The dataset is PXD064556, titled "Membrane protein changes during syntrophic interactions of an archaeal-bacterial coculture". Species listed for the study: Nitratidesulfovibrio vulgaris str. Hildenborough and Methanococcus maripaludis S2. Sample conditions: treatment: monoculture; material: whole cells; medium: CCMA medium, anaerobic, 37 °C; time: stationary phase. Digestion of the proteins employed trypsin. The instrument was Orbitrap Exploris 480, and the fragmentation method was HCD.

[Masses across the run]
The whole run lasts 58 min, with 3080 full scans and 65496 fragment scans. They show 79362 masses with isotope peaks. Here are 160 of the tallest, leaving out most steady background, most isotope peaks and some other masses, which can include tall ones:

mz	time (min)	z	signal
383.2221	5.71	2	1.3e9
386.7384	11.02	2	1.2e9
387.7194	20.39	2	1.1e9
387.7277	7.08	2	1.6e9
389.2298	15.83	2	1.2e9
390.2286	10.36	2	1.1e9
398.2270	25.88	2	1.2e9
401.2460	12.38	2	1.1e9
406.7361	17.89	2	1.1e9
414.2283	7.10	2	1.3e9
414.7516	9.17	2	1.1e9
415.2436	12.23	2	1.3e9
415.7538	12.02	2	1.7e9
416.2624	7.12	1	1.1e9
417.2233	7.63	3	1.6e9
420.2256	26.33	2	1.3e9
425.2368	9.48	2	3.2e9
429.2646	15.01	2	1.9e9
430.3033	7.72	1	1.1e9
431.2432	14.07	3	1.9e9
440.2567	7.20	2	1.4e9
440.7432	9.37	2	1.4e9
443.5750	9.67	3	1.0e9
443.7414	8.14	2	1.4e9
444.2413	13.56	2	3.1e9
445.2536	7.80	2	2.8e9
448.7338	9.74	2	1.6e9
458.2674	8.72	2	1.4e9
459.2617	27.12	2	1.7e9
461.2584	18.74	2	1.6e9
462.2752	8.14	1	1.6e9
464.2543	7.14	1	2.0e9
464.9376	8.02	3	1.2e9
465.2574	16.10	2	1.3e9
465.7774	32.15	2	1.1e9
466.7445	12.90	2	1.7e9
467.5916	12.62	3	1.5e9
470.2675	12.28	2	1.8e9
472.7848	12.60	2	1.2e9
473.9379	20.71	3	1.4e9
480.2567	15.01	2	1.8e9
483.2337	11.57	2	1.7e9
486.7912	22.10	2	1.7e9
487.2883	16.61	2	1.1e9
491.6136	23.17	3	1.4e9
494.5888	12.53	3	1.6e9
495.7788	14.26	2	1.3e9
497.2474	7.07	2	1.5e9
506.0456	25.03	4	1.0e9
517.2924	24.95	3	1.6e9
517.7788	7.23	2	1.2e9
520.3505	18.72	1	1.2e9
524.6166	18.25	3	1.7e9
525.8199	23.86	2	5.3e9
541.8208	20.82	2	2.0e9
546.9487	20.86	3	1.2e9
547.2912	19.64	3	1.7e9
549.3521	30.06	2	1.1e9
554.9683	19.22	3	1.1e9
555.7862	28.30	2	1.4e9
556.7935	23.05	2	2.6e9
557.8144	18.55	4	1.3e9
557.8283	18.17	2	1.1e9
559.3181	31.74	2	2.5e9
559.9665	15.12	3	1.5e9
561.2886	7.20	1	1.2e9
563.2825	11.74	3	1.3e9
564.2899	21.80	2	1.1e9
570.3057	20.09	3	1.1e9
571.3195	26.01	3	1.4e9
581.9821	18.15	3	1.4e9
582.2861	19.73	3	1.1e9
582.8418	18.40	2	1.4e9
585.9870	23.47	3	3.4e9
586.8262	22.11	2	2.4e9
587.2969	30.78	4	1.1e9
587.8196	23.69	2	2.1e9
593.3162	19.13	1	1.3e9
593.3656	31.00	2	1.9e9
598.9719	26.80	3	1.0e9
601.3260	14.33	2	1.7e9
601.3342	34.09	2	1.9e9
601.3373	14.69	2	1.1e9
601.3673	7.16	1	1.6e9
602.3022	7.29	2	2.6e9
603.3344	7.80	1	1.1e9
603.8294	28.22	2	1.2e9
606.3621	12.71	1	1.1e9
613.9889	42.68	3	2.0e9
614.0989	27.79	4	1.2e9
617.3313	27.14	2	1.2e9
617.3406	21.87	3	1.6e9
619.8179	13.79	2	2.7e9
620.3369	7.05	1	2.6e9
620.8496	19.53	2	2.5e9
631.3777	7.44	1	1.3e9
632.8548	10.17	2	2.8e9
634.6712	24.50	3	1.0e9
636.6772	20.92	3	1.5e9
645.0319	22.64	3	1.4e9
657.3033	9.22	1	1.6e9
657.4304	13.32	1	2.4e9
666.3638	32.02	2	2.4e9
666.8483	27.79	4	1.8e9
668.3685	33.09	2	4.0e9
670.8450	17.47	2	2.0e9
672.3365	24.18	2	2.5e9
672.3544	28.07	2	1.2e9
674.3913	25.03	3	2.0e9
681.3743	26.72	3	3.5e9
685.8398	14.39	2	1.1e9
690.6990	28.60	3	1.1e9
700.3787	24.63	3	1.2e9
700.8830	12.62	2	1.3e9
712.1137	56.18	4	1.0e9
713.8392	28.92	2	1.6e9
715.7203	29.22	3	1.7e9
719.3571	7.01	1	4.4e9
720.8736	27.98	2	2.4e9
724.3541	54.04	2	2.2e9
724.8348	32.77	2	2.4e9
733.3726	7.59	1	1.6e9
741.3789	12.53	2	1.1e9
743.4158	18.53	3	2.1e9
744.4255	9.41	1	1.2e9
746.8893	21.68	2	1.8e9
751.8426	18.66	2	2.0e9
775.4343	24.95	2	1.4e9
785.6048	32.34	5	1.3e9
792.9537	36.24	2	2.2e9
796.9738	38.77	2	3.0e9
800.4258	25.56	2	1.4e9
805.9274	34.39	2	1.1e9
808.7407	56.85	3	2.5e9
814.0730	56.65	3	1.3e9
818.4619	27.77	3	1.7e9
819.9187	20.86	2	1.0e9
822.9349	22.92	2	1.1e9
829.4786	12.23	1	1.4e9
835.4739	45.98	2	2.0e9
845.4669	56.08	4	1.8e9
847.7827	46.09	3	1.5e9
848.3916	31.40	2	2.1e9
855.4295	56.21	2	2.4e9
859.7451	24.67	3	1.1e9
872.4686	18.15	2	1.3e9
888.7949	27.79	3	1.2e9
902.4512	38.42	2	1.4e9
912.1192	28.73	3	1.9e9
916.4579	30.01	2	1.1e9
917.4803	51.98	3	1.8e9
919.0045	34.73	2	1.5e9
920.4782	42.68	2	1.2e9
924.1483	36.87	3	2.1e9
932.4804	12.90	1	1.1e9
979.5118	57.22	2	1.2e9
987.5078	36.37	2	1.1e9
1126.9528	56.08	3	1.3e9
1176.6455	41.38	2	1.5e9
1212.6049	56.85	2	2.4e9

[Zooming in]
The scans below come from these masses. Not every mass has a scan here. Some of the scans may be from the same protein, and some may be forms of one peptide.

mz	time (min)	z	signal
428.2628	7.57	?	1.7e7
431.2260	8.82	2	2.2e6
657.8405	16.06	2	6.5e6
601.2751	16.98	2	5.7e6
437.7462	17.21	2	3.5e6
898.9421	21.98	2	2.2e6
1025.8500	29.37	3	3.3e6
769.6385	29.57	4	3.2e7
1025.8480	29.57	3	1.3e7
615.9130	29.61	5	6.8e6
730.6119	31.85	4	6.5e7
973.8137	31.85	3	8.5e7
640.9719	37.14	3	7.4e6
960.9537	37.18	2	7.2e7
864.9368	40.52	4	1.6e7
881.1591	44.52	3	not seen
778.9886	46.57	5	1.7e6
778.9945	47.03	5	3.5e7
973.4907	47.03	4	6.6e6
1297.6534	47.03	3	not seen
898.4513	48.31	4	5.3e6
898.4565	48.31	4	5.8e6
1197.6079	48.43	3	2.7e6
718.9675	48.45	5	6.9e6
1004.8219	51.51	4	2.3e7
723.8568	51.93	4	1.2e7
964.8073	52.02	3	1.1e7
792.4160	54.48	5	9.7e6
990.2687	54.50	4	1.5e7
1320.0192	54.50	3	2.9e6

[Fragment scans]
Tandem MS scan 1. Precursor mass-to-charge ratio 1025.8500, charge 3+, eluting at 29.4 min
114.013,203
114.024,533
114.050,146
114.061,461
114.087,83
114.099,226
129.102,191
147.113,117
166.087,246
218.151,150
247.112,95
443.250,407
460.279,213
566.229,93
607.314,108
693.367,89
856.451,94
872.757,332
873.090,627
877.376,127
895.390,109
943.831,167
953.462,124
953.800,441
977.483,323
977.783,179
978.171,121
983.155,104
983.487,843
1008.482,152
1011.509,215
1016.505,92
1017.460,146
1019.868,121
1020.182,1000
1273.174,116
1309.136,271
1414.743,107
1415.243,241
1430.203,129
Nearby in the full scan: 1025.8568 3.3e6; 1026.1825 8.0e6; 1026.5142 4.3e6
Match: RGSSGSTRPLRTEVPEWVSMSAEDIEAK
Chance of being right: 0.60
Other candidates: nothing close
From: Small ribosomal subunit protein uS15 (rps15, Q6LWX5), if the peptide is right
Marked peaks: y1+ at 147.113 | y2+ at 218.151 | y4+ at 460.279 | b13++ at 693.367 | y1-H2O+ at 129.102 | y4-NH3+ at 443.250 | p-NH3+++ at 1020.182

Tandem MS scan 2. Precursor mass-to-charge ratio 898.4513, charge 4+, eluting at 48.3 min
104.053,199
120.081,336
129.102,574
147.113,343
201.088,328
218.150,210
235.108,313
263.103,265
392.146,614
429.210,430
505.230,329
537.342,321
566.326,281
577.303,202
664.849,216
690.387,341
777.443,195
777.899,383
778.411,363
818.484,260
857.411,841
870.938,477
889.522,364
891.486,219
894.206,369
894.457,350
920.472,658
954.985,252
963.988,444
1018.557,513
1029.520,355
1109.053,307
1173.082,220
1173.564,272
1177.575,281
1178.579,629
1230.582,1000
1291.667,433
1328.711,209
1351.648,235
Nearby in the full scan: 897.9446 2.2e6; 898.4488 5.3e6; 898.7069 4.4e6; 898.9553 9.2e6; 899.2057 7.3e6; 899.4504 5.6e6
Match: GSSGSTRPLRTEVPEWVSMSAEDIEAKIVEMAK
Chance of being right: 0.99
Other candidates: nothing close
From: Small ribosomal subunit protein uS15 (rps15, Q6LWX5)
Marked peaks: y1+ at 147.113 | y2+ at 218.150 | y5+ at 577.303 | y6+ at 690.387 | y7+ at 818.484 | y8+ at 889.522 | y9+ at 1018.557 | y10++ at 566.326 | b13++ at 664.849 | b15++ at 777.899 | b16++ at 870.938 | b17++ at 920.472 | b18++ at 963.988 | b19++ at 1029.520 | b23++ at 1230.582 | b25++ at 1351.648 | y1-H2O+ at 129.102 | b18-H2O++ at 954.985 | p-NH3++++ at 894.206 | int AE at 201.088 | imm. M at 104.053 | p-NH3++++ M+1 at 894.457

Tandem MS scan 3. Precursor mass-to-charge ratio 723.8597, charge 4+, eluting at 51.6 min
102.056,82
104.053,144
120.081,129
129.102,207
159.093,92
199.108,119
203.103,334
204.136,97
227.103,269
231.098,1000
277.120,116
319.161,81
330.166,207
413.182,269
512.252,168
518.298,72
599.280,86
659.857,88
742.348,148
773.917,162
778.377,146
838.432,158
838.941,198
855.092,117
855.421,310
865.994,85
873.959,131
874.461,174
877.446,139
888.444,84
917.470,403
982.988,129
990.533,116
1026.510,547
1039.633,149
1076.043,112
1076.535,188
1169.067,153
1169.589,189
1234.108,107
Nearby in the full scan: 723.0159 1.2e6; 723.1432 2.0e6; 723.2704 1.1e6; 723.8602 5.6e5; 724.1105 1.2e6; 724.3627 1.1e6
Match: TEVPEWVSMSAEDIEAKIVEMAKDGK
Chance of being right: 0.99
Other candidates: nothing close
From: Small ribosomal subunit protein uS15 (rps15, Q6LWX5)
Marked peaks: y2+ at 204.136 | y3+ at 319.161 | y5+ at 518.298 | y7+ at 778.377 | y8+ at 877.446 | y9+ at 990.533 | y12++ at 659.857 | y14++ at 773.917 | y15++ at 838.432 | y16++ at 873.959 | y17++ at 917.470 | y18++ at 982.988 | y19++ at 1026.510 | y20++ at 1076.043 | y21++ at 1169.067 | y23+++ at 855.092 | b2+ at 231.098 | b3+ at 330.166 | b6+ at 742.348 | y1-H2O+ at 129.102 | a2+ at 203.103 | int PE-CO at 199.108 | int PE at 227.103 | int PEW at 413.182 | int VPEW at 512.252 | int PEWVS at 599.280 | imm. E at 102.056 | imm. M at 104.053 | imm. W at 159.093 | y15++ M+1 at 838.941 | y23+++ M+1 at 855.421 | y16++ M+1 at 874.461

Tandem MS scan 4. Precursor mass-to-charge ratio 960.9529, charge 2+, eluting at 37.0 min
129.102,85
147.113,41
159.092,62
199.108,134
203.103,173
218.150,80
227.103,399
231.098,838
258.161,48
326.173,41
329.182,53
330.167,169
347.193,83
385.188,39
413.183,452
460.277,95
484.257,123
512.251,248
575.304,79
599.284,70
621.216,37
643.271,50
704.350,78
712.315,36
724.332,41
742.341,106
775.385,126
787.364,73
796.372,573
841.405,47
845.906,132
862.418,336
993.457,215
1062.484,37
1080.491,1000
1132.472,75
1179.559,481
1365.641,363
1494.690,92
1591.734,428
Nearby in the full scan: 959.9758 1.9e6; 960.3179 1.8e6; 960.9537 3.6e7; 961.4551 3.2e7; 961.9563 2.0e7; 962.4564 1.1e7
Relative to scan 3, the neutral mass is about 971.52 Da lighter. Shared peaks include that scan's b2+, b3+ and b6+.
Match: TEVPEWVSMSAEDIEAK
Chance of being right: 0.99
Other candidates: nothing close
From: Small ribosomal subunit protein uS15 (rps15, Q6LWX5)
Marked peaks: y1+ at 147.113 | y2+ at 218.150 | y3+ at 347.193 | y4+ at 460.277 | y5+ at 575.304 | y6+ at 704.350 | y7+ at 775.385 | y8+ at 862.418 | y9+ at 993.457 | y10+ at 1080.491 | y11+ at 1179.559 | y12+ at 1365.641 | y13+ at 1494.690 | y14+ at 1591.734 | y14++ at 796.372 | y15++ at 845.906 | b2+ at 231.098 | b3+ at 330.167 | b6+ at 742.341 | b7+ at 841.405 | y1-H2O+ at 129.102 | y3-H2O+ at 329.182 | y10-H2O+ at 1062.484 | y14-H2O++ at 787.364 | b6-H2O+ at 724.332 | a2+ at 203.103 | int PE-CO at 199.108 | int PE at 227.103 | int EVP at 326.173 | int PEW at 413.183 | int VPEW at 512.251 | int PEWVS at 599.284 | imm. W at 159.092

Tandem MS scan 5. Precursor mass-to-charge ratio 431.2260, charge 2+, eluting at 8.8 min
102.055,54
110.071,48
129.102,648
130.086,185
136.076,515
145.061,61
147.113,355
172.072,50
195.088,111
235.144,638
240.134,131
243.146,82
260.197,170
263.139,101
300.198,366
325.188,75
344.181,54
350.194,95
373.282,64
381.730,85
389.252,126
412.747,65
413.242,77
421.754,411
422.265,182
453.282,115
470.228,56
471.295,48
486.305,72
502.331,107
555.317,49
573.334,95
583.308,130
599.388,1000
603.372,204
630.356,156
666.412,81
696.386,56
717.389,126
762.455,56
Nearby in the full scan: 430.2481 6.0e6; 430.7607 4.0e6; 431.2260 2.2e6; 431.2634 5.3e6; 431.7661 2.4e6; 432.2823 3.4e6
Match: GSSGSTRPL
Chance of being right: 0.99
Other candidates: nothing close
From: Small ribosomal subunit protein uS15 (rps15, Q6LWX5)
Marked peaks: y4+ at 486.305 | y5+ at 573.334 | y6+ at 630.356 | y7+ at 717.389 | b2+ at 145.061 | y4-NH3++ at 235.144 | y5-H2O+ at 555.317 | y7-H2O++ at 350.194

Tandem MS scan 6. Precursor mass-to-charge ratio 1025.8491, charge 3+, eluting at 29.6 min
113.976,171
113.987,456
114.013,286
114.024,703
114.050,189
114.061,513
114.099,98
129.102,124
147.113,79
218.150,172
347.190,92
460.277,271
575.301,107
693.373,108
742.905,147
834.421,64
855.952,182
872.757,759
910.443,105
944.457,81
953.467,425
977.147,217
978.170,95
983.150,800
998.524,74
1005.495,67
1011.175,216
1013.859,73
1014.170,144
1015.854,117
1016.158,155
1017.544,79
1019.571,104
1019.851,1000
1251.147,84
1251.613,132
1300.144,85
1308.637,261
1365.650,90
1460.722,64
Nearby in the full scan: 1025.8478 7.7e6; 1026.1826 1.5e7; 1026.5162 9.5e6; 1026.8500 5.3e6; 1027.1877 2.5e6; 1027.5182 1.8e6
Compared with scan 4, this peptide measures about 1154.63 Da heavier. Shared peaks include scan 4's y1+, y2+, y3+, y4+, y5+ and y12+.
Match: RGSSGSTRPLRTEVPEWVSMSAEDIEAK
Chance of being right: 0.90
Other candidates: nothing close
From: Small ribosomal subunit protein uS15 (rps15, Q6LWX5)
Marked peaks: y1+ at 147.113 | y2+ at 218.150 | y3+ at 347.190 | y4+ at 460.277 | y5+ at 575.301 | y12+ at 1365.650 | y16++ at 910.443 | b13++ at 693.373 | b14++ at 742.905 | b16++ at 855.952 | b18++ at 998.524 | b24++ at 1308.637 | y1-H2O+ at 129.102 | p-H2O+++ at 1019.851

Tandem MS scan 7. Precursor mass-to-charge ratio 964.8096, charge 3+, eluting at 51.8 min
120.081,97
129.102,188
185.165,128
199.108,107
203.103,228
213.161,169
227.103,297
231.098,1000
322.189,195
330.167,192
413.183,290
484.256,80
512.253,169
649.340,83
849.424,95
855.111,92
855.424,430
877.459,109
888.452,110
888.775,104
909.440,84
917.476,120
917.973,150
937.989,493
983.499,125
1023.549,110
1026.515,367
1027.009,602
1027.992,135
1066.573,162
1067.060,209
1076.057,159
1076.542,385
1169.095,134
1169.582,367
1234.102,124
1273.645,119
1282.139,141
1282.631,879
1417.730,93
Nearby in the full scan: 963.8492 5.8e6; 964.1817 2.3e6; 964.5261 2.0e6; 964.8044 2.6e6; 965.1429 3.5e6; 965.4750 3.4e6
The same neutral mass as scan 3, in a different charge state and at about the same time. Recurring here: scan 3's b2+, b3+, y8+, y17++, y19++ and y20++.
Match: TEVPEWVSMSAEDIEAKIVEMAKDGK
Chance of being right: 0.90
Other candidates: nothing close
From: Small ribosomal subunit protein uS15 (rps15, Q6LWX5)
Marked peaks: y6+ at 649.340 | y8+ at 877.459 | y17++ at 917.476 | y19++ at 1026.515 | y20++ at 1076.057 | y21++ at 1169.095 | y23++ at 1282.139 | b2+ at 231.098 | b3+ at 330.167 | y1-H2O+ at 129.102 | y20-H2O++ at 1067.060 | y23-NH3++ at 1273.645 | a2+ at 203.103 | int VPEW at 512.253 | y17++ M+1 at 917.973 | y19++ M+1 at 1027.009

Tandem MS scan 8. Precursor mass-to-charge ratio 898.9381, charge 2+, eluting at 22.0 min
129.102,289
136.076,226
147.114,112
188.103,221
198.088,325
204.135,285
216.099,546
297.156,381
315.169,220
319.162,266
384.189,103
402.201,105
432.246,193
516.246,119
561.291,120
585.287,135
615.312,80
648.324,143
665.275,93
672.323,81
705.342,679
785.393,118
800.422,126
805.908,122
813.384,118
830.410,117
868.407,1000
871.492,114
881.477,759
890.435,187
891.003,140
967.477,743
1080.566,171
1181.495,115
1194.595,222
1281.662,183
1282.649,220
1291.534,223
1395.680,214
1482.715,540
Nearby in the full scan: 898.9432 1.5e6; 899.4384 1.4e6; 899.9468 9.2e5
Match: NTVSNSNIVYGSEIDGK
Chance of being right: 0.99
Other candidates: nothing close
From: Cellulose-binding, bacterial type (MMP0898, Q6LYT9)
Marked peaks: y1+ at 147.114 | y2+ at 204.135 | y3+ at 319.162 | y4+ at 432.246 | y5+ at 561.291 | y6+ at 648.324 | y7+ at 705.342 | y8+ at 868.407 | y9+ at 967.477 | y10+ at 1080.566 | y11+ at 1194.595 | y13+ at 1395.680 | y14+ at 1482.715 | b2+ at 216.099 | b3+ at 315.169 | b4+ at 402.201 | b5+ at 516.246 | b8+ at 830.410 | y1-H2O+ at 129.102 | b2-H2O+ at 198.088 | b3-H2O+ at 297.156 | b4-H2O+ at 384.189 | b8-NH3+ at 813.384 | a2+ at 188.103 | p-NH3++ at 890.435 | imm. Y at 136.076

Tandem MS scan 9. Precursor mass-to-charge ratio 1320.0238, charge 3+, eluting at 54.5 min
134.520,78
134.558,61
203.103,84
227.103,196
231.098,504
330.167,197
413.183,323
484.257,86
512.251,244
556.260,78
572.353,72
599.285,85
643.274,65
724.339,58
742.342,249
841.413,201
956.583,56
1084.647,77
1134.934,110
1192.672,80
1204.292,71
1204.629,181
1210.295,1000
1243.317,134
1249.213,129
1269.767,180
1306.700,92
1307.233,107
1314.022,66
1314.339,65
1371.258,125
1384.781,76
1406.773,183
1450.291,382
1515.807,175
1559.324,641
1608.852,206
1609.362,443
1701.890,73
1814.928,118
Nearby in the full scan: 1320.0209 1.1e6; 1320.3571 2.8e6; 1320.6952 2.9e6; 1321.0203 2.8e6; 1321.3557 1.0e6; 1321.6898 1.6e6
Against scan 3, the neutral mass is about 1065.64 Da heavier. Recurring here: that scan's b2+, b3+ and b6+. Shifted by that mass, divided by the ion's charge: scan 3's y2+ to 1269.767 (y12+ here), y3+ to 1384.781 (y13+ here), y12++ to 1192.672 (y22++ here), y15++ to 1371.258 (y25++ here), y16++ to 1406.773 (y26++ here).
Match: TEVPEWVSMSAEDIEAKIVEMAKDGKQSAIIGNILR
Chance of being right: 0.90
Other candidates: nothing close
From: Small ribosomal subunit protein uS15 (rps15, Q6LWX5)
Marked peaks: y5+ at 572.353 | y9+ at 956.583 | y10+ at 1084.647 | y12+ at 1269.767 | y13+ at 1384.781 | y22++ at 1192.672 | y23++ at 1249.213 | y25++ at 1371.258 | y26++ at 1406.773 | y27++ at 1450.291 | y28++ at 1515.807 | y29++ at 1559.324 | y30++ at 1608.852 | y31++ at 1701.890 | y33++ at 1814.928 | y33+++ at 1210.295 | y34+++ at 1243.317 | b2+ at 231.098 | b3+ at 330.167 | b5+ at 556.260 | b6+ at 742.342 | b7+ at 841.413 | b6-H2O+ at 724.339 | a2+ at 203.103 | p-H2O+++ at 1314.022 | p-NH3+++ at 1314.339 | int PE at 227.103 | int PEW at 413.183 | int VPEW at 512.251 | int PEWVS at 599.285 | y30++ M+1 at 1609.362

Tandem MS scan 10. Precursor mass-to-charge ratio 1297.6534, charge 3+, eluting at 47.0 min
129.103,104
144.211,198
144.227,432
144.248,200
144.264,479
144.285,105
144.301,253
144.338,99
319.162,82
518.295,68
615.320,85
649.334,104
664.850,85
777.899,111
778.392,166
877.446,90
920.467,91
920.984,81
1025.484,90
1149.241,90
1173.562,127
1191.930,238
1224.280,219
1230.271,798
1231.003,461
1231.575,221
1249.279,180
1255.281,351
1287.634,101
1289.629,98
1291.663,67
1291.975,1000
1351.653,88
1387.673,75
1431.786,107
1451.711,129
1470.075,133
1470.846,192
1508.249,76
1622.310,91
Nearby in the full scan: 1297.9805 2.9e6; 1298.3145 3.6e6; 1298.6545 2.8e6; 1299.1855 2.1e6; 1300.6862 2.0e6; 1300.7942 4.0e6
Against scan 2, the neutral mass is about 300.16 Da heavier. The peaks in common include scan 2's b13++, b15++, b17++ and b25++. Moved by the same mass: that scan's y5+ to 877.446 (y8+ here).
Match: GSSGSTRPLRTEVPEWVSMSAEDIEAKIVEMAKDGK
Chance of being right: 0.90
Other candidates: nothing close
From: Small ribosomal subunit protein uS15 (rps15, Q6LWX5)
Marked peaks: y3+ at 319.162 | y5+ at 518.295 | y6+ at 649.334 | y8+ at 877.446 | y13+ at 1431.786 | b12++ at 615.320 | b13++ at 664.850 | b15++ at 777.899 | b17++ at 920.467 | b25++ at 1351.653 | y1-H2O+ at 129.103 | y25-NH3++ at 1387.673 | p-NH3+++ at 1291.975

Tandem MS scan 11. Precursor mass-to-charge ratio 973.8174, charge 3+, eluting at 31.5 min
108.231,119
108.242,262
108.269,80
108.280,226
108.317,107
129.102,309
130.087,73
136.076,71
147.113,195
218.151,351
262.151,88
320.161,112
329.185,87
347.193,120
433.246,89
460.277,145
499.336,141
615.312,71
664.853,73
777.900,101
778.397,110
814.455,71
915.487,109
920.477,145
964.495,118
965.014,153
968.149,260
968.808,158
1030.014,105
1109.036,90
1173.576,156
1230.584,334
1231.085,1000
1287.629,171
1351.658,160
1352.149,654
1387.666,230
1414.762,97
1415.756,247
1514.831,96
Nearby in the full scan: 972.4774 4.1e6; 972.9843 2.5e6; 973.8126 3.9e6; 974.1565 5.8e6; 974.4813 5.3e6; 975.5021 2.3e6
Relative to scan 6, this peptide measures about 156.10 Da lighter. Shared peaks include that scan's y1+, y2+, y3+ and y4+. Shifted by that mass, divided by the ion's charge: scan 6's b13++ to 615.312 (b12++ here), b14++ to 664.853 (b13++ here), b16++ to 777.900 (b15++ here), b18++ to 920.477 (b17++ here), b24++ to 1230.584 (b23++ here).
Match: GSSGSTRPLRTEVPEWVSMSAEDIEAK
Chance of being right: 0.90
Other candidates: nothing close
From: Small ribosomal subunit protein uS15 (rps15, Q6LWX5)
Marked peaks: y1+ at 147.113 | y2+ at 218.151 | y3+ at 347.193 | y4+ at 460.277 | b12++ at 615.312 | b13++ at 664.853 | b15++ at 777.900 | b17++ at 920.477 | b23++ at 1230.584 | b25++ at 1351.658 | y1-H2O+ at 129.102 | y1-NH3+ at 130.087 | y3-H2O+ at 329.185 | p-NH3+++ at 968.149 | b15++ M+1 at 778.397

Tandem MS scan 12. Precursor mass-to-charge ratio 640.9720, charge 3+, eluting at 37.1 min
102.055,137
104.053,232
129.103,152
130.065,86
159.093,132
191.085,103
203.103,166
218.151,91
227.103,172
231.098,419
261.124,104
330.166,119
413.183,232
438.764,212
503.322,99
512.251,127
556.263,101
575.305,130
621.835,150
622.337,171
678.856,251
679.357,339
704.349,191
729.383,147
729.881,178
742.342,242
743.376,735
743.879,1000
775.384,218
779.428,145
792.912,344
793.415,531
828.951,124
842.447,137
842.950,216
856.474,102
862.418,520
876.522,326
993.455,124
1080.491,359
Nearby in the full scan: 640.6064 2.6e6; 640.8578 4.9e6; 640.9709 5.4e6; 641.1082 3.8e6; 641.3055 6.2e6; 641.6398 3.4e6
Same neutral mass as scan 4, at another charge and at about the same time. Recurring here: scan 4's b6+, y2+, y5+, y6+, y7+, y8+, y9+ and y10+.
Match: TEVPEWVSMSAEDIEAK
Chance of being right: 0.99
Other candidates: nothing close
From: Small ribosomal subunit protein uS15 (rps15, Q6LWX5)
Marked peaks: y2+ at 218.151 | y5+ at 575.305 | y6+ at 704.349 | y7+ at 775.384 | y8+ at 862.418 | y9+ at 993.455 | y10+ at 1080.491 | b2+ at 231.098 | b3+ at 330.166 | b5+ at 556.263 | b6+ at 742.342 | y1-H2O+ at 129.103 | a2+ at 203.103 | int PEW at 413.183 | int VPEW at 512.251 | imm. E at 102.055 | imm. M at 104.053 | imm. W at 159.093

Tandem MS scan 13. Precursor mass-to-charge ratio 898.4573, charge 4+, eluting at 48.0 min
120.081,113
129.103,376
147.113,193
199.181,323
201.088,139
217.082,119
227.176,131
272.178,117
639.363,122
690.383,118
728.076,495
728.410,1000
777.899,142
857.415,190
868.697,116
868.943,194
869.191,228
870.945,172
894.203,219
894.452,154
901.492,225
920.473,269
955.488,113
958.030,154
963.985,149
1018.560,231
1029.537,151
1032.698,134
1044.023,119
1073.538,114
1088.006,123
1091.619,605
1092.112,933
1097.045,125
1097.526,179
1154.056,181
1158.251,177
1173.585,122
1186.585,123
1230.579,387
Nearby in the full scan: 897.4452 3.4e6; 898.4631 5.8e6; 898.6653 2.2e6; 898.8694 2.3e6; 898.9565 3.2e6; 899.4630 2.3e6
The same precursor as scan 2 and at about the same time. Recurring here: scan 2's b15++, b16++, b17++, b18++, b23++, y1+, y6+ and y9+.
Match: GSSGSTRPLRTEVPEWVSMSAEDIEAKIVEMAK
Chance of being right: 0.90
Other candidates: nothing close
From: Small ribosomal subunit protein uS15 (rps15, Q6LWX5)
Marked peaks: y1+ at 147.113 | y6+ at 690.383 | y9+ at 1018.560 | b15++ at 777.899 | b16++ at 870.945 | b17++ at 920.473 | b18++ at 963.985 | b23++ at 1230.579 | y1-H2O+ at 129.103 | p-NH3++++ at 894.203 | p-NH3++++ M+1 at 894.452

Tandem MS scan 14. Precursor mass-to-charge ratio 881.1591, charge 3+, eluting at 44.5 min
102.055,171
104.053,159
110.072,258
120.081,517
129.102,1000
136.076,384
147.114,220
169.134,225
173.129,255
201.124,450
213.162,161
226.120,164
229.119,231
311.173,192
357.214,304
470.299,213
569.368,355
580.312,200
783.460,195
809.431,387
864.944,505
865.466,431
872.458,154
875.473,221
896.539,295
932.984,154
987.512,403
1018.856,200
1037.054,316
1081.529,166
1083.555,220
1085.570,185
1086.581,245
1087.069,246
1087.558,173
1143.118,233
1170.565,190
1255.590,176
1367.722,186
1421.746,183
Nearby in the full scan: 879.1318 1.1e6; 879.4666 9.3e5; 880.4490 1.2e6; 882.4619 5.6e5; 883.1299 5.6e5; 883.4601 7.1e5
Match: KDILVVDLQPVEDEINKLAQYAK
Chance of being right: 0.40
Other candidates: nothing close
Marked peaks: y1+ at 147.114 | y5+ at 580.312 | y12+ at 1421.746 | y14++ at 809.431 | y17++ at 987.512 | y18++ at 1037.054 | y19++ at 1086.581 | y20++ at 1143.118 | b3+ at 357.214 | b4+ at 470.299 | b5+ at 569.368 | b7+ at 783.460 | b8+ at 896.539 | y1-H2O+ at 129.102 | y2-NH3+ at 201.124 | y15-NH3++ at 864.944 | b2-H2O+ at 226.120 | p-NH3+++ at 875.473 | int LV at 213.162 | int DI at 229.119 | imm. E at 102.055 | imm. Y at 136.076

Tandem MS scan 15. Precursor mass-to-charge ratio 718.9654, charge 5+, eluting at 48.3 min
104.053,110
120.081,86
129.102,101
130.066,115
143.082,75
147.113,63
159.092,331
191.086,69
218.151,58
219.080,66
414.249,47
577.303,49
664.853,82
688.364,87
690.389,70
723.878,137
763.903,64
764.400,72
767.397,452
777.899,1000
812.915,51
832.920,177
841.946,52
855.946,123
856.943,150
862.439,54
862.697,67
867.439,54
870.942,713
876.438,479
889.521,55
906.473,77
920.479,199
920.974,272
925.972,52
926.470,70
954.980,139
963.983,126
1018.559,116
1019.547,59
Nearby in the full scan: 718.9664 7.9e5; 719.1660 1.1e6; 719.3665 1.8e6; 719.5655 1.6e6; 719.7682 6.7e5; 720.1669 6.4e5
The same neutral mass as scan 13, in a different charge state and at about the same time. Recurring here: that scan's b15++, b16++, b17++, b18++, y1+, y6+ and y9+.
Match: GSSGSTRPLRTEVPEWVSMSAEDIEAKIVEMAK
Chance of being right: 0.90
Other candidates: nothing close
From: Small ribosomal subunit protein uS15 (rps15, Q6LWX5)
Marked peaks: y1+ at 147.113 | y2+ at 218.151 | y5+ at 577.303 | y6+ at 690.389 | y8+ at 889.521 | y9+ at 1018.559 | y12++ at 688.364 | y13++ at 723.878 | y14++ at 767.397 | y15++ at 832.920 | y16++ at 876.438 | y17++ at 925.972 | b13++ at 664.853 | b15++ at 777.899 | b16++ at 870.942 | b17++ at 920.479 | b18++ at 963.983 | y1-H2O+ at 129.102 | b18-H2O++ at 954.980 | int SM-CO at 191.086 | int SM at 219.080 | imm. M at 104.053 | imm. W at 159.092 | b17++ M+1 at 920.974 | y17++ M+1 at 926.470

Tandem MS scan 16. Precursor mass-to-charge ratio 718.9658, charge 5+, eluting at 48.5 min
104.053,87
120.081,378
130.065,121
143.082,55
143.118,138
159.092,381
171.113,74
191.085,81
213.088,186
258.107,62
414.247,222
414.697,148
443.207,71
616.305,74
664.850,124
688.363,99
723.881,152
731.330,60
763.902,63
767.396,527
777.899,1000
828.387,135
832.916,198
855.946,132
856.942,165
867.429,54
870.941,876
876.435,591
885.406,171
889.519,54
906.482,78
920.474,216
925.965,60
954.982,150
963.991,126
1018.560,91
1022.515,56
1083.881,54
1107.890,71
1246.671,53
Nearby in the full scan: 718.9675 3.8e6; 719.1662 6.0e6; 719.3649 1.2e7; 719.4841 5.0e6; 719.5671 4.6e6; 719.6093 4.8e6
Same precursor as scan 15 and at about the same time. Shared peaks include scan 15's y8+, y9+, y12++, y13++, y14++, y15++, y16++ and y17++.
Match: GSSGSTRPLRTEVPEWVSMSAEDIEAKIVEMAK
Chance of being right: 0.90
Other candidates: nothing close
From: Small ribosomal subunit protein uS15 (rps15, Q6LWX5)
Marked peaks: y8+ at 889.519 | y9+ at 1018.560 | y11+ at 1246.671 | y12++ at 688.363 | y13++ at 723.881 | y14++ at 767.396 | y15++ at 832.916 | y16++ at 876.435 | y17++ at 925.965 | b13++ at 664.850 | b15++ at 777.899 | b16++ at 870.941 | b17++ at 920.474 | b18++ at 963.991 | y16-H2O++ at 867.429 | b18-H2O++ at 954.982 | imm. M at 104.053 | imm. W at 159.092

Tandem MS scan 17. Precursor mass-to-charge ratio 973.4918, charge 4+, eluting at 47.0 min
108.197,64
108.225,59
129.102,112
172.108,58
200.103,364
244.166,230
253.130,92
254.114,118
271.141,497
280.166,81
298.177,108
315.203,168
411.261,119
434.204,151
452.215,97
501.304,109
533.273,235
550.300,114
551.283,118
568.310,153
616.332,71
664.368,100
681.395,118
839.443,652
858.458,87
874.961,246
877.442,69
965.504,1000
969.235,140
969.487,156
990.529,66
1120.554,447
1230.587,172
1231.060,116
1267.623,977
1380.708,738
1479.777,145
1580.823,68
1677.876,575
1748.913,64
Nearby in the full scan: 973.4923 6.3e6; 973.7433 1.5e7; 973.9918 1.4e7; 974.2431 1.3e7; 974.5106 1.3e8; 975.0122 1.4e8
Match: GSSGSTRPLRTEVPEWVSMSAEDIEAKIVEMAKDGK
Chance of being right: 0.60
Other candidates: nothing close
From: Small ribosomal subunit protein uS15 (rps15, Q6LWX5), if the peptide is right
Marked peaks: y8+ at 877.442 | y9+ at 990.529 | b23++ at 1230.587 | y1-H2O+ at 129.102 | p-NH3++++ at 969.235 | p-NH3++++ M+1 at 969.487

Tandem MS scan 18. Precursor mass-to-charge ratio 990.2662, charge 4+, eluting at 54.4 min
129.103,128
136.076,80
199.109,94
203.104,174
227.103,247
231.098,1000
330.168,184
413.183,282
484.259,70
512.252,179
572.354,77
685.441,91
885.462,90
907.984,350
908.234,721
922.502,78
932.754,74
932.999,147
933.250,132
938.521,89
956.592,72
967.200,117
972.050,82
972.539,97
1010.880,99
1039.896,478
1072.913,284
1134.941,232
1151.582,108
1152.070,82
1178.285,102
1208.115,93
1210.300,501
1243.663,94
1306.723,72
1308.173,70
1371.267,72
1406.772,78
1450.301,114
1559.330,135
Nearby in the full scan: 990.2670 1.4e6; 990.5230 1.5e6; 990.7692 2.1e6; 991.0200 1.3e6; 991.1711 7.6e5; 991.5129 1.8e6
Same neutral mass as scan 9, in a different charge state and at about the same time. Recurring here: that scan's b3+, y5+, y9+, y25++, y26++, y27++, y29++ and y33+++.
Match: TEVPEWVSMSAEDIEAKIVEMAKDGKQSAIIGNILR
Chance of being right: 0.90
Other candidates: nothing close
From: Small ribosomal subunit protein uS15 (rps15, Q6LWX5)
Marked peaks: y5+ at 572.354 | y6+ at 685.441 | y9+ at 956.592 | y17++ at 922.502 | y18++ at 972.050 | y24++ at 1306.723 | y25++ at 1371.267 | y26++ at 1406.772 | y27++ at 1450.301 | y27+++ at 967.200 | y28+++ at 1010.880 | y29++ at 1559.330 | y29+++ at 1039.896 | y30+++ at 1072.913 | y31+++ at 1134.941 | y33+++ at 1210.300 | y33++++ at 907.984 | y34++++ at 932.754 | b2+ at 231.098 | b3+ at 330.168 | a2+ at 203.104 | int PE-CO at 199.109 | int PE at 227.103 | int PEW at 413.183 | int VPEW at 512.252 | y33++++ M+1 at 908.234 | y34++++ M+1 at 932.999 | y34++++ M+2 at 933.250

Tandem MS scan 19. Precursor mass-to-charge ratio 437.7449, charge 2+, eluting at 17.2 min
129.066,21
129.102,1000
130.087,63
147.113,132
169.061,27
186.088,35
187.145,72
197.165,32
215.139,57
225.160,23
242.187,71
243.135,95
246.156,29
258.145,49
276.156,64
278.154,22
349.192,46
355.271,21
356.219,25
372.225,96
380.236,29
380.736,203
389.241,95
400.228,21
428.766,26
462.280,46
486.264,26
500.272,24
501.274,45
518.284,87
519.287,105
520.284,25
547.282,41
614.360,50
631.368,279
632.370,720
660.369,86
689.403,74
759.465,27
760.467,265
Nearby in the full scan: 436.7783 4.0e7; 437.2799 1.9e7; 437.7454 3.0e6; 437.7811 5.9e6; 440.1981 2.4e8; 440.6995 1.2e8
Match: GQNIIAMK
Chance of being right: 0.90
Other candidates: nothing close
From: Cellulose-binding, bacterial type (MMP0898, Q6LYT9)
Marked peaks: y1+ at 147.113 | y2+ at 278.154 | y3+ at 349.192 | y4+ at 462.280 | y6+ at 689.403 | b2+ at 186.088 | y1-H2O+ at 129.102 | y1-NH3+ at 130.087 | b2-NH3+ at 169.061

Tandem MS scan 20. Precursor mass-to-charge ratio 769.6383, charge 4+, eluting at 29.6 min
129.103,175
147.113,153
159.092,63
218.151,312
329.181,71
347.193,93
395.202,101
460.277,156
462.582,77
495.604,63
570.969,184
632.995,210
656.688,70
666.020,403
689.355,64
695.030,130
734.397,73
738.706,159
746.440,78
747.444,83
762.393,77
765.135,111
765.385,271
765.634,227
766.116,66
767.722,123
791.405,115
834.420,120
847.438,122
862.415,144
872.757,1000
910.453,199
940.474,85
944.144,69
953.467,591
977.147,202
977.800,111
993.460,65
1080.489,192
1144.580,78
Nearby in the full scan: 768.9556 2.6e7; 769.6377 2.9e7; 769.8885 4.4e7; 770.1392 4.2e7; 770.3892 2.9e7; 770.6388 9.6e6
Same neutral mass as scan 6, at another charge and at about the same time. The peaks in common include that scan's y1+, y2+, y3+ and y4+.
Match: RGSSGSTRPLRTEVPEWVSMSAEDIEAK
Chance of being right: 0.99
Other candidates: nothing close
From: Small ribosomal subunit protein uS15 (rps15, Q6LWX5)
Marked peaks: y1+ at 147.113 | y2+ at 218.151 | y3+ at 347.193 | y4+ at 460.277 | y8+ at 862.415 | y9+ at 993.460 | y10+ at 1080.489 | b8++ at 395.202 | b13+++ at 462.582 | b14+++ at 495.604 | b16+++ at 570.969 | b17+++ at 632.995 | b18+++ at 666.020 | b19+++ at 695.030 | b20+++ at 738.706 | b21+++ at 767.722 | b22+++ at 791.405 | b23+++ at 834.420 | b24+++ at 872.757 | b25+++ at 910.453 | b26+++ at 953.467 | b27+++ at 977.147 | y1-H2O+ at 129.103 | y3-H2O+ at 329.181 | b14-NH3++ at 734.397 | b16-NH3++ at 847.438 | b17-NH3++ at 940.474 | p-H2O++++ at 765.135 | p-NH3++++ at 765.385 | imm. W at 159.092 | p-NH3++++ M+1 at 765.634

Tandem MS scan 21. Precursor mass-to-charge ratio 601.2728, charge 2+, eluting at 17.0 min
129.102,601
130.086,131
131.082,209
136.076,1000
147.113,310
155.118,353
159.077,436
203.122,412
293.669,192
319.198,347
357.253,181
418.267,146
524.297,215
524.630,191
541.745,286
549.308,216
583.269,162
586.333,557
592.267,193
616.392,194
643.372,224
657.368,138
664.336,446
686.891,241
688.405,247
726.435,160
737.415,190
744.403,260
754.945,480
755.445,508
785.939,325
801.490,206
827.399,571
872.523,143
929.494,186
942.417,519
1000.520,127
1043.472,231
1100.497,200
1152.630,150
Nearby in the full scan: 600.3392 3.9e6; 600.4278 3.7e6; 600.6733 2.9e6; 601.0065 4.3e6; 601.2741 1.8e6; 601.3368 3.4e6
Match: TGTDYDMVTAK
Chance of being right: 0.90
Other candidates: nothing close
From: Cellulose-binding, bacterial type (MMP0898, Q6LYT9)
Marked peaks: y1+ at 147.113 | y3+ at 319.198 | y4+ at 418.267 | y5+ at 549.308 | y6+ at 664.336 | y7+ at 827.399 | y8+ at 942.417 | y9+ at 1043.472 | y10+ at 1100.497 | b2+ at 159.077 | y1-H2O+ at 129.102 | y1-NH3+ at 130.086 | y10-H2O++ at 541.745 | a2+ at 131.082 | p-H2O++ at 592.267 | imm. Y at 136.076

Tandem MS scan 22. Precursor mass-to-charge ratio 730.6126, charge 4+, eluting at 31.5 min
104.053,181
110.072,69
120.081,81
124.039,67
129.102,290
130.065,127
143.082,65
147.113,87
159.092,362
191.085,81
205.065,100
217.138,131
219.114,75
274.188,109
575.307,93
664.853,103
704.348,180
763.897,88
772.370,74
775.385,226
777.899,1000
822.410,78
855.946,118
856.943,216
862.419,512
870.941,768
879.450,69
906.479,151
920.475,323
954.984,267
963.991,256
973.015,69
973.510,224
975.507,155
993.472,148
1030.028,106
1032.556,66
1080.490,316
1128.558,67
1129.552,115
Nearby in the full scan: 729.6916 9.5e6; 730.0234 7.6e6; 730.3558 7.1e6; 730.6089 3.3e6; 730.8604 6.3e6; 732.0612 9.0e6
The same neutral mass as scan 11, in a different charge state and at about the same time. The peaks in common include that scan's b13++, b15++, b17++ and y1+.
Match: GSSGSTRPLRTEVPEWVSMSAEDIEAK
Chance of being right: 0.90
Other candidates: nothing close
From: Small ribosomal subunit protein uS15 (rps15, Q6LWX5)
Marked peaks: y1+ at 147.113 | y5+ at 575.307 | y6+ at 704.348 | y7+ at 775.385 | y8+ at 862.419 | y10+ at 1080.490 | b13++ at 664.853 | b15++ at 777.899 | b16++ at 870.941 | b17++ at 920.475 | b18++ at 963.991 | y1-H2O+ at 129.102 | b18-H2O++ at 954.984 | imm. M at 104.053 | imm. W at 159.092

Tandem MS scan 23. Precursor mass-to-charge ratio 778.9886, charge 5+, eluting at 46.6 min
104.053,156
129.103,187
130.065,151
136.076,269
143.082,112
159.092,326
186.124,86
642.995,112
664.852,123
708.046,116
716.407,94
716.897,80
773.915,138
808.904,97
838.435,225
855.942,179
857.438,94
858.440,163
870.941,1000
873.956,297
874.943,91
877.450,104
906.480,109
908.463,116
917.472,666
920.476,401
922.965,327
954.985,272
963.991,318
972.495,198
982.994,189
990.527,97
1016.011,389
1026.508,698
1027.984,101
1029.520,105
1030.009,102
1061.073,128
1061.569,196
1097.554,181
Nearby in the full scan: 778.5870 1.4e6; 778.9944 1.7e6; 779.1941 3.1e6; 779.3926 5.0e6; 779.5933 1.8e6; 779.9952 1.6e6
The same neutral mass as scan 10, at another charge and at about the same time. Shared peaks include scan 10's b13++, b17++ and y8+.
Match: GSSGSTRPLRTEVPEWVSMSAEDIEAKIVEMAKDGK
Chance of being right: 0.90
Other candidates: nothing close
From: Small ribosomal subunit protein uS15 (rps15, Q6LWX5)
Marked peaks: y8+ at 877.450 | y9+ at 990.527 | y13++ at 716.407 | y14++ at 773.915 | y15++ at 838.435 | y16++ at 873.956 | y17++ at 917.472 | y18++ at 982.994 | y19++ at 1026.508 | b13++ at 664.852 | b16++ at 870.941 | b17++ at 920.476 | b18++ at 963.991 | b18+++ at 642.995 | b19++ at 1029.520 | y1-H2O+ at 129.103 | y2-H2O+ at 186.124 | y17-H2O++ at 908.463 | b18-H2O++ at 954.985 | imm. M at 104.053 | imm. W at 159.092

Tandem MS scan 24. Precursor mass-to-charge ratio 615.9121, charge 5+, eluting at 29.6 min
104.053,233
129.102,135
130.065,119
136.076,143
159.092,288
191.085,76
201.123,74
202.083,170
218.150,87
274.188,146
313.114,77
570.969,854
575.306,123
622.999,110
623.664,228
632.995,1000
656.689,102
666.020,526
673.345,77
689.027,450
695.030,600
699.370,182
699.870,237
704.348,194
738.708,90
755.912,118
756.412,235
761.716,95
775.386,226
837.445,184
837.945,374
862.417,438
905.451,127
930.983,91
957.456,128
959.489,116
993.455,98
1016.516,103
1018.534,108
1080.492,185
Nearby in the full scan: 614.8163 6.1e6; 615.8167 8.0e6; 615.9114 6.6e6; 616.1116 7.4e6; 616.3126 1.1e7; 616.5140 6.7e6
Same neutral mass as scan 20, at another charge and at about the same time. Recurring here: scan 20's b17+++, b18+++, b19+++, b20+++, y2+, y8+, y9+ and y10+.
Match: RGSSGSTRPLRTEVPEWVSMSAEDIEAK
Chance of being right: 0.90
Other candidates: nothing close
From: Small ribosomal subunit protein uS15 (rps15, Q6LWX5)
Marked peaks: y2+ at 218.150 | y5+ at 575.306 | y6+ at 704.348 | y7+ at 775.386 | y8+ at 862.417 | y9+ at 993.455 | y10+ at 1080.492 | b16+++ at 570.969 | b17+++ at 632.995 | b18+++ at 666.020 | b19+++ at 695.030 | b20+++ at 738.708 | y1-H2O+ at 129.102 | y2-NH3+ at 201.123 | imm. M at 104.053 | imm. W at 159.092

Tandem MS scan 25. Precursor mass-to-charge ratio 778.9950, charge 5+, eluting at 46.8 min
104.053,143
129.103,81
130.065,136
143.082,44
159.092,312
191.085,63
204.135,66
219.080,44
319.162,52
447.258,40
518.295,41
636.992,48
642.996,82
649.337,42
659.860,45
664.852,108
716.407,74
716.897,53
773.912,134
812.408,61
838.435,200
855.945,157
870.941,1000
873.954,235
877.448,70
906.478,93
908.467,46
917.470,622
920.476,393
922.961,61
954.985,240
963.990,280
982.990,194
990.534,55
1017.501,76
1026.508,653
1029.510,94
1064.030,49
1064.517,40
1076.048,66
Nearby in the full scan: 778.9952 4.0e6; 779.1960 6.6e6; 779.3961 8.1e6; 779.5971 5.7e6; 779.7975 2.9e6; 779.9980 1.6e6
Same neutral mass as scan 10, in a different charge state and at about the same time. The peaks in common include that scan's b13++, b17++, y3+, y5+, y6+ and y8+.
Match: GSSGSTRPLRTEVPEWVSMSAEDIEAKIVEMAKDGK
Chance of being right: 0.90
Other candidates: nothing close
From: Small ribosomal subunit protein uS15 (rps15, Q6LWX5)
Marked peaks: y2+ at 204.135 | y3+ at 319.162 | y4+ at 447.258 | y5+ at 518.295 | y6+ at 649.337 | y8+ at 877.448 | y9+ at 990.534 | y12++ at 659.860 | y14++ at 773.912 | y15++ at 838.435 | y16++ at 873.954 | y17++ at 917.470 | y18++ at 982.990 | y19++ at 1026.508 | y20++ at 1076.048 | b13++ at 664.852 | b16++ at 870.941 | b17++ at 920.476 | b18++ at 963.990 | b18+++ at 642.996 | b19++ at 1029.510 | y1-H2O+ at 129.103 | y17-H2O++ at 908.467 | y19-H2O++ at 1017.501 | b18-H2O++ at 954.985 | b20-H2O++ at 1064.030 | b20-NH3++ at 1064.517 | int SM-CO at 191.085 | int SM at 219.080 | imm. M at 104.053 | imm. W at 159.092

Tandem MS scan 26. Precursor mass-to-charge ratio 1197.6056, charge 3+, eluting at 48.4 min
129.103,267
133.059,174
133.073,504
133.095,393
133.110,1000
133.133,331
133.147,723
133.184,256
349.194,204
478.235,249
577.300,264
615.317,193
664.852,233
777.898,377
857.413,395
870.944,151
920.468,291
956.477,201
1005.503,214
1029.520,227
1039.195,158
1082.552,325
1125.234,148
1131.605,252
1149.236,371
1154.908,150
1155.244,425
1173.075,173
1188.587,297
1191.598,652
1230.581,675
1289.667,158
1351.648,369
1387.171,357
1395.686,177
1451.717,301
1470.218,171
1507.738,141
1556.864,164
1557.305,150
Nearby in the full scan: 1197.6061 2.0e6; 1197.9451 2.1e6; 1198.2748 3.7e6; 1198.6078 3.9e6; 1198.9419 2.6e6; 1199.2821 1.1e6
The same neutral mass as scan 16, in a different charge state and at about the same time. The peaks in common include that scan's b13++, b15++, b16++ and b17++.
Match: GSSGSTRPLRTEVPEWVSMSAEDIEAKIVEMAK
Chance of being right: 0.90
Other candidates: nothing close
From: Small ribosomal subunit protein uS15 (rps15, Q6LWX5)
Marked peaks: y3+ at 349.194 | y4+ at 478.235 | y5+ at 577.300 | b12++ at 615.317 | b13++ at 664.852 | b15++ at 777.898 | b16++ at 870.944 | b17++ at 920.468 | b19++ at 1029.520 | b22++ at 1173.075 | b23++ at 1230.581 | b25++ at 1351.648 | b26++ at 1387.171 | b28++ at 1507.738 | b29++ at 1557.305 | y1-H2O+ at 129.103 | b11-H2O+ at 1082.552 | p-H2O+++ at 1191.598

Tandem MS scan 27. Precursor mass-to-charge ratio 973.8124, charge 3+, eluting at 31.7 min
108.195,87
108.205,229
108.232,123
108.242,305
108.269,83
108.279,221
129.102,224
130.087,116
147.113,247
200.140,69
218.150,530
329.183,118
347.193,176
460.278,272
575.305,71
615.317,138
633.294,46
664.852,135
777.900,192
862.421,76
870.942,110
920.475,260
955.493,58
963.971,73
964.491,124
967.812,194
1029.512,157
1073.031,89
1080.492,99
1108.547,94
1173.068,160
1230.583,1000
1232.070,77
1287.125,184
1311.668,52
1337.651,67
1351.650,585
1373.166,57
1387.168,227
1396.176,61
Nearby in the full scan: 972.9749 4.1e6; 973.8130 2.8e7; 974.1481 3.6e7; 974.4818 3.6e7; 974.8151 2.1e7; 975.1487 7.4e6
The same neutral mass as scan 22, at another charge and at about the same time. Shared peaks include that scan's b13++, b15++, b16++, b17++, y1+, y5+, y8+ and y10+.
Match: GSSGSTRPLRTEVPEWVSMSAEDIEAK
Chance of being right: 0.99
Other candidates: nothing close
From: Small ribosomal subunit protein uS15 (rps15, Q6LWX5)
Marked peaks: y1+ at 147.113 | y2+ at 218.150 | y3+ at 347.193 | y4+ at 460.278 | y5+ at 575.305 | y8+ at 862.421 | y10+ at 1080.492 | b7+ at 633.294 | b12++ at 615.317 | b13++ at 664.852 | b15++ at 777.900 | b16++ at 870.942 | b17++ at 920.475 | b19++ at 1029.512 | b20++ at 1073.031 | b21++ at 1108.547 | b22++ at 1173.068 | b23++ at 1230.583 | b24++ at 1287.125 | b25++ at 1351.650 | b26++ at 1387.168 | y1-H2O+ at 129.102 | y1-NH3+ at 130.087 | y2-H2O+ at 200.140 | y3-H2O+ at 329.183 | b13-NH3+ at 1311.668 | p-H2O+++ at 967.812

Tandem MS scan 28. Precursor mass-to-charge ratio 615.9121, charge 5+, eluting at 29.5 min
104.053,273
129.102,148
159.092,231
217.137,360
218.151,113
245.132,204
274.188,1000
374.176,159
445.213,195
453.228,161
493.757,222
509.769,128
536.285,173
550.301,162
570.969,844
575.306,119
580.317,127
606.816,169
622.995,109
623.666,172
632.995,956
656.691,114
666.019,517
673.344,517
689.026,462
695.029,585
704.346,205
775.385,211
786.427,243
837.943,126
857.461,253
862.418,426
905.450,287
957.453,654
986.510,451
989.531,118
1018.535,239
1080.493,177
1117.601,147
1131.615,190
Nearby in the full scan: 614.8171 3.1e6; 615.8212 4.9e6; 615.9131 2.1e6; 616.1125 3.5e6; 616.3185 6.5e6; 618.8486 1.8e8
The same precursor as scan 24 and at about the same time. Recurring here: that scan's b18+++, b19+++, y2+, y5+, y6+, y7+, y8+ and y10+.
Match: RGSSGSTRPLRTEVPEWVSMSAEDIEAK
Chance of being right: 0.90
Other candidates: nothing close
From: Small ribosomal subunit protein uS15 (rps15, Q6LWX5)
Marked peaks: y2+ at 218.151 | y5+ at 575.306 | y6+ at 704.346 | y7+ at 775.385 | y8+ at 862.418 | y10+ at 1080.493 | b5+ at 445.213 | b16+++ at 570.969 | b17+++ at 632.995 | b18+++ at 666.019 | b19+++ at 695.029 | y1-H2O+ at 129.102 | imm. M at 104.053 | imm. W at 159.092
Likely also present: MLEALHFDVR [z=2] - b2+ at 245.132 | y2+ at 274.188 | b3+ at 374.176 | y4+ at 536.285 | y5+ at 673.344 | y6+ at 786.427 | y7+ at 857.461 | b8+ at 957.453 | y8+ at 986.510

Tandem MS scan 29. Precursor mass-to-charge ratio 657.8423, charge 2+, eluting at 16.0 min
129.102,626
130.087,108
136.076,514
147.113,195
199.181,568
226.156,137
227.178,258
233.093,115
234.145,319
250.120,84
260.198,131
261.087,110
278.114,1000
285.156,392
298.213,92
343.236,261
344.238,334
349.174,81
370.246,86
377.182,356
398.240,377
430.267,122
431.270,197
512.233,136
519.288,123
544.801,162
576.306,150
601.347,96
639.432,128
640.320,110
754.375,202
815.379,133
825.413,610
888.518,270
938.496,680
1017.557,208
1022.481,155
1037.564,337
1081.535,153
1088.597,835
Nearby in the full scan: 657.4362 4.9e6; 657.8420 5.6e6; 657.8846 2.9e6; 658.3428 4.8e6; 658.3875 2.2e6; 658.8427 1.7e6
Match: YNVLANKYDSK
Chance of being right: 0.99
Other candidates: nothing close
From: Cellulose-binding, bacterial type (MMP0898, Q6LYT9)
Marked peaks: y1+ at 147.113 | y2+ at 234.145 | y3+ at 349.174 | y4+ at 512.233 | y6+ at 754.375 | y7+ at 825.413 | y8+ at 938.496 | y9+ at 1037.564 | y9++ at 519.288 | y10++ at 576.306 | b2+ at 278.114 | b3+ at 377.182 | b9+ at 1081.535 | y1-H2O+ at 129.102 | y1-NH3+ at 130.087 | b2-NH3+ at 261.087 | a2+ at 250.120 | int NVLA at 398.240 | imm. Y at 136.076
Likely also present: IIAEGTVNELKK [z=2] - b2+ at 227.178 | b3+ at 298.213 | y8+ at 888.518 | y9+ at 1017.557 | y10+ at 1088.597

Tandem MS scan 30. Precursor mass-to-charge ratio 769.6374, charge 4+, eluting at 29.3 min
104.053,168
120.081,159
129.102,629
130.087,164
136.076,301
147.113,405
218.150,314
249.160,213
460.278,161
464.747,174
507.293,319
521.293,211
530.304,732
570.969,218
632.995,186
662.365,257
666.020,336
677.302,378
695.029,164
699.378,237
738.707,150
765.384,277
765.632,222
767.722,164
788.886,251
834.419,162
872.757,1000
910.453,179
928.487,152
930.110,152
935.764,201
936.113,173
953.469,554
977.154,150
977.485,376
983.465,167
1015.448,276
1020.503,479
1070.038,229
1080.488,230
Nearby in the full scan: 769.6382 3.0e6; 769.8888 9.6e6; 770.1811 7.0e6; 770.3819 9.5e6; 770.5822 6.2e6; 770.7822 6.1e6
The same precursor as scan 20 and at about the same time. The peaks in common include that scan's b24+++, b25+++, b26+++, b27+++, y1+, y2+, y4+ and y10+.
Match: RGSSGSTRPLRTEVPEWVSMSAEDIEAK
Chance of being right: 0.90
Other candidates: nothing close
From: Small ribosomal subunit protein uS15 (rps15, Q6LWX5)
Marked peaks: y1+ at 147.113 | y2+ at 218.150 | y4+ at 460.278 | y10+ at 1080.488 | b16+++ at 570.969 | b17+++ at 632.995 | b18+++ at 666.020 | b19+++ at 695.029 | b20+++ at 738.707 | b21+++ at 767.722 | b23+++ at 834.419 | b24+++ at 872.757 | b25+++ at 910.453 | b26+++ at 953.469 | b27+++ at 977.154 | y1-H2O+ at 129.102 | y1-NH3+ at 130.087 | p-NH3++++ at 765.384 | imm. M at 104.053 | p-NH3++++ M+1 at 765.632 | b27+++ M+1 at 977.485

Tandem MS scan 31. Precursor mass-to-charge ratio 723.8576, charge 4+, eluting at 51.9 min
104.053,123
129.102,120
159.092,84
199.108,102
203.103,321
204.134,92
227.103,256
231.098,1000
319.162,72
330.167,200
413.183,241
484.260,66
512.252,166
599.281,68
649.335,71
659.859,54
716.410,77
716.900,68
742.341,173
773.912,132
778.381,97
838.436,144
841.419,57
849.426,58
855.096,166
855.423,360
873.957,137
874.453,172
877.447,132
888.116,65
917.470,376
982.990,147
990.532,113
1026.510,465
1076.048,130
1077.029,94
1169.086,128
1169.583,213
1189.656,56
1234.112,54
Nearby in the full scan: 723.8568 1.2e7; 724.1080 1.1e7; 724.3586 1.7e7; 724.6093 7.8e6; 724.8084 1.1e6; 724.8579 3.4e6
Same neutral mass as scan 7, at another charge and at about the same time. Shared peaks include that scan's b2+, b3+, y6+, y8+, y17++, y19++, y20++ and y21++.
Match: TEVPEWVSMSAEDIEAKIVEMAKDGK
Chance of being right: 0.99
Other candidates: nothing close
From: Small ribosomal subunit protein uS15 (rps15, Q6LWX5)
Marked peaks: y2+ at 204.134 | y3+ at 319.162 | y6+ at 649.335 | y7+ at 778.381 | y8+ at 877.447 | y9+ at 990.532 | y11+ at 1189.656 | y12++ at 659.859 | y13++ at 716.410 | y14++ at 773.912 | y15++ at 838.436 | y16++ at 873.957 | y17++ at 917.470 | y18++ at 982.990 | y19++ at 1026.510 | y20++ at 1076.048 | y21++ at 1169.086 | y23+++ at 855.096 | y24+++ at 888.116 | b2+ at 231.098 | b3+ at 330.167 | b6+ at 742.341 | b7+ at 841.419 | y1-H2O+ at 129.102 | a2+ at 203.103 | int PE-CO at 199.108 | int PE at 227.103 | int PEW at 413.183 | int VPEW at 512.252 | int PEWVS at 599.281 | imm. M at 104.053 | imm. W at 159.092 | y16++ M+1 at 874.453 | y21++ M+1 at 1169.583

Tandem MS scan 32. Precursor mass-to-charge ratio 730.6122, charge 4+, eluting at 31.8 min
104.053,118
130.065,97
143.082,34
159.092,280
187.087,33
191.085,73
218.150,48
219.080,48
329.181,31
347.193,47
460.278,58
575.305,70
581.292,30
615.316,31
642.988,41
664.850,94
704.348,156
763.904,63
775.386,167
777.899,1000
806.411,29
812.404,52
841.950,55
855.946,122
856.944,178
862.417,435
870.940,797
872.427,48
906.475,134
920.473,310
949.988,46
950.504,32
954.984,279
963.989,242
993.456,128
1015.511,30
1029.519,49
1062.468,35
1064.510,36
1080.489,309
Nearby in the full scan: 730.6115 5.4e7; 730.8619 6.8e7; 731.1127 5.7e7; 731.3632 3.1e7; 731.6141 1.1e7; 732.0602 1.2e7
The same precursor as scan 22 and at about the same time. The peaks in common include scan 22's b16++, b17++, b18++, y5+, y6+, y7+, y8+ and y10+.
Match: GSSGSTRPLRTEVPEWVSMSAEDIEAK
Chance of being right: 0.99
Other candidates: nothing close
From: Small ribosomal subunit protein uS15 (rps15, Q6LWX5)
Marked peaks: y2+ at 218.150 | y3+ at 347.193 | y4+ at 460.278 | y5+ at 575.305 | y6+ at 704.348 | y7+ at 775.386 | y8+ at 862.417 | y9+ at 993.456 | y10+ at 1080.489 | b12++ at 615.316 | b13++ at 664.850 | b15++ at 777.899 | b16++ at 870.940 | b17++ at 920.473 | b18++ at 963.989 | b19++ at 1029.519 | y3-H2O+ at 329.181 | b18-H2O++ at 954.984 | b20-NH3++ at 1064.510 | int SM-CO at 191.085 | int SM at 219.080 | imm. M at 104.053 | imm. W at 159.092

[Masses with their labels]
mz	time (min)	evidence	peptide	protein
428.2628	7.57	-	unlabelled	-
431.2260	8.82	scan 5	GSSGSTRPL	rps15
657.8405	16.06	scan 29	YNVLANKYDSK	Cellulose-binding, bacterial type (Q6LYT9)
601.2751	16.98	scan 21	TGTDYDMVTAK	Cellulose-binding, bacterial type (Q6LYT9)
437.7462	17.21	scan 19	GQNIIAMK	Cellulose-binding, bacterial type (Q6LYT9)
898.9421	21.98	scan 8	NTVSNSNIVYGSEIDGK	Cellulose-binding, bacterial type (Q6LYT9)
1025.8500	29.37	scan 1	RGSSGSTRPLRTEVPEWVSMSAEDIEAK (uncertain)	rps15, if the peptide is right
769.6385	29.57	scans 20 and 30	RGSSGSTRPLRTEVPEWVSMSAEDIEAK	rps15
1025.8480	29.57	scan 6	RGSSGSTRPLRTEVPEWVSMSAEDIEAK	rps15
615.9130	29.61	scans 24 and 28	RGSSGSTRPLRTEVPEWVSMSAEDIEAK	rps15
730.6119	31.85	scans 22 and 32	GSSGSTRPLRTEVPEWVSMSAEDIEAK	rps15
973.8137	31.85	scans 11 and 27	GSSGSTRPLRTEVPEWVSMSAEDIEAK	rps15
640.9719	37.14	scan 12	TEVPEWVSMSAEDIEAK	rps15
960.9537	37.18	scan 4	TEVPEWVSMSAEDIEAK	rps15
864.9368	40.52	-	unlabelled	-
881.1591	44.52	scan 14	KDILVVDLQPVEDEINKLAQYAK (only a guess)	-
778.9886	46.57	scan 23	GSSGSTRPLRTEVPEWVSMSAEDIEAKIVEMAKDGK	rps15
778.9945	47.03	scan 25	GSSGSTRPLRTEVPEWVSMSAEDIEAKIVEMAKDGK	rps15
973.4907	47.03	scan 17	GSSGSTRPLRTEVPEWVSMSAEDIEAKIVEMAKDGK (uncertain)	rps15, if the peptide is right
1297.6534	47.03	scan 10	GSSGSTRPLRTEVPEWVSMSAEDIEAKIVEMAKDGK	rps15
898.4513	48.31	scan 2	GSSGSTRPLRTEVPEWVSMSAEDIEAKIVEMAK	rps15
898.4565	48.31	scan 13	GSSGSTRPLRTEVPEWVSMSAEDIEAKIVEMAK	rps15
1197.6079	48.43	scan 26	GSSGSTRPLRTEVPEWVSMSAEDIEAKIVEMAK	rps15
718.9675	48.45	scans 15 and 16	GSSGSTRPLRTEVPEWVSMSAEDIEAKIVEMAK	rps15
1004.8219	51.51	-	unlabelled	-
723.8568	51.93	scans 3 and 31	TEVPEWVSMSAEDIEAKIVEMAKDGK	rps15
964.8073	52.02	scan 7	TEVPEWVSMSAEDIEAKIVEMAKDGK	rps15
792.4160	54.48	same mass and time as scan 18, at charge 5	TEVPEWVSMSAEDIEAKIVEMAKDGKQSAIIGNILR	rps15
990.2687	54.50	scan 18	TEVPEWVSMSAEDIEAKIVEMAKDGKQSAIIGNILR	rps15
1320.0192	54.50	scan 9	TEVPEWVSMSAEDIEAKIVEMAKDGKQSAIIGNILR	rps15

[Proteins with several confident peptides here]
- Scans 2, 3, 4, 5, 6, 7, 9, 10, 11, 12, 13, 15, 16, 18, 20, 22, 23, 24, 25, 26, 27, 28, 30, 31 and 32: 8 peptides of Small ribosomal subunit protein uS15 (rps15, Q6LWX5). These scans cover residues 9-55 of its 151 residues. Scans 1 and 17 may belong here too.
- Scans 8, 19, 21 and 29: 4 peptides of Cellulose-binding, bacterial type (MMP0898, Q6LYT9). These scans cover residues 251-261, 355-362, 895-911 and 940-950 of its 1026 residues.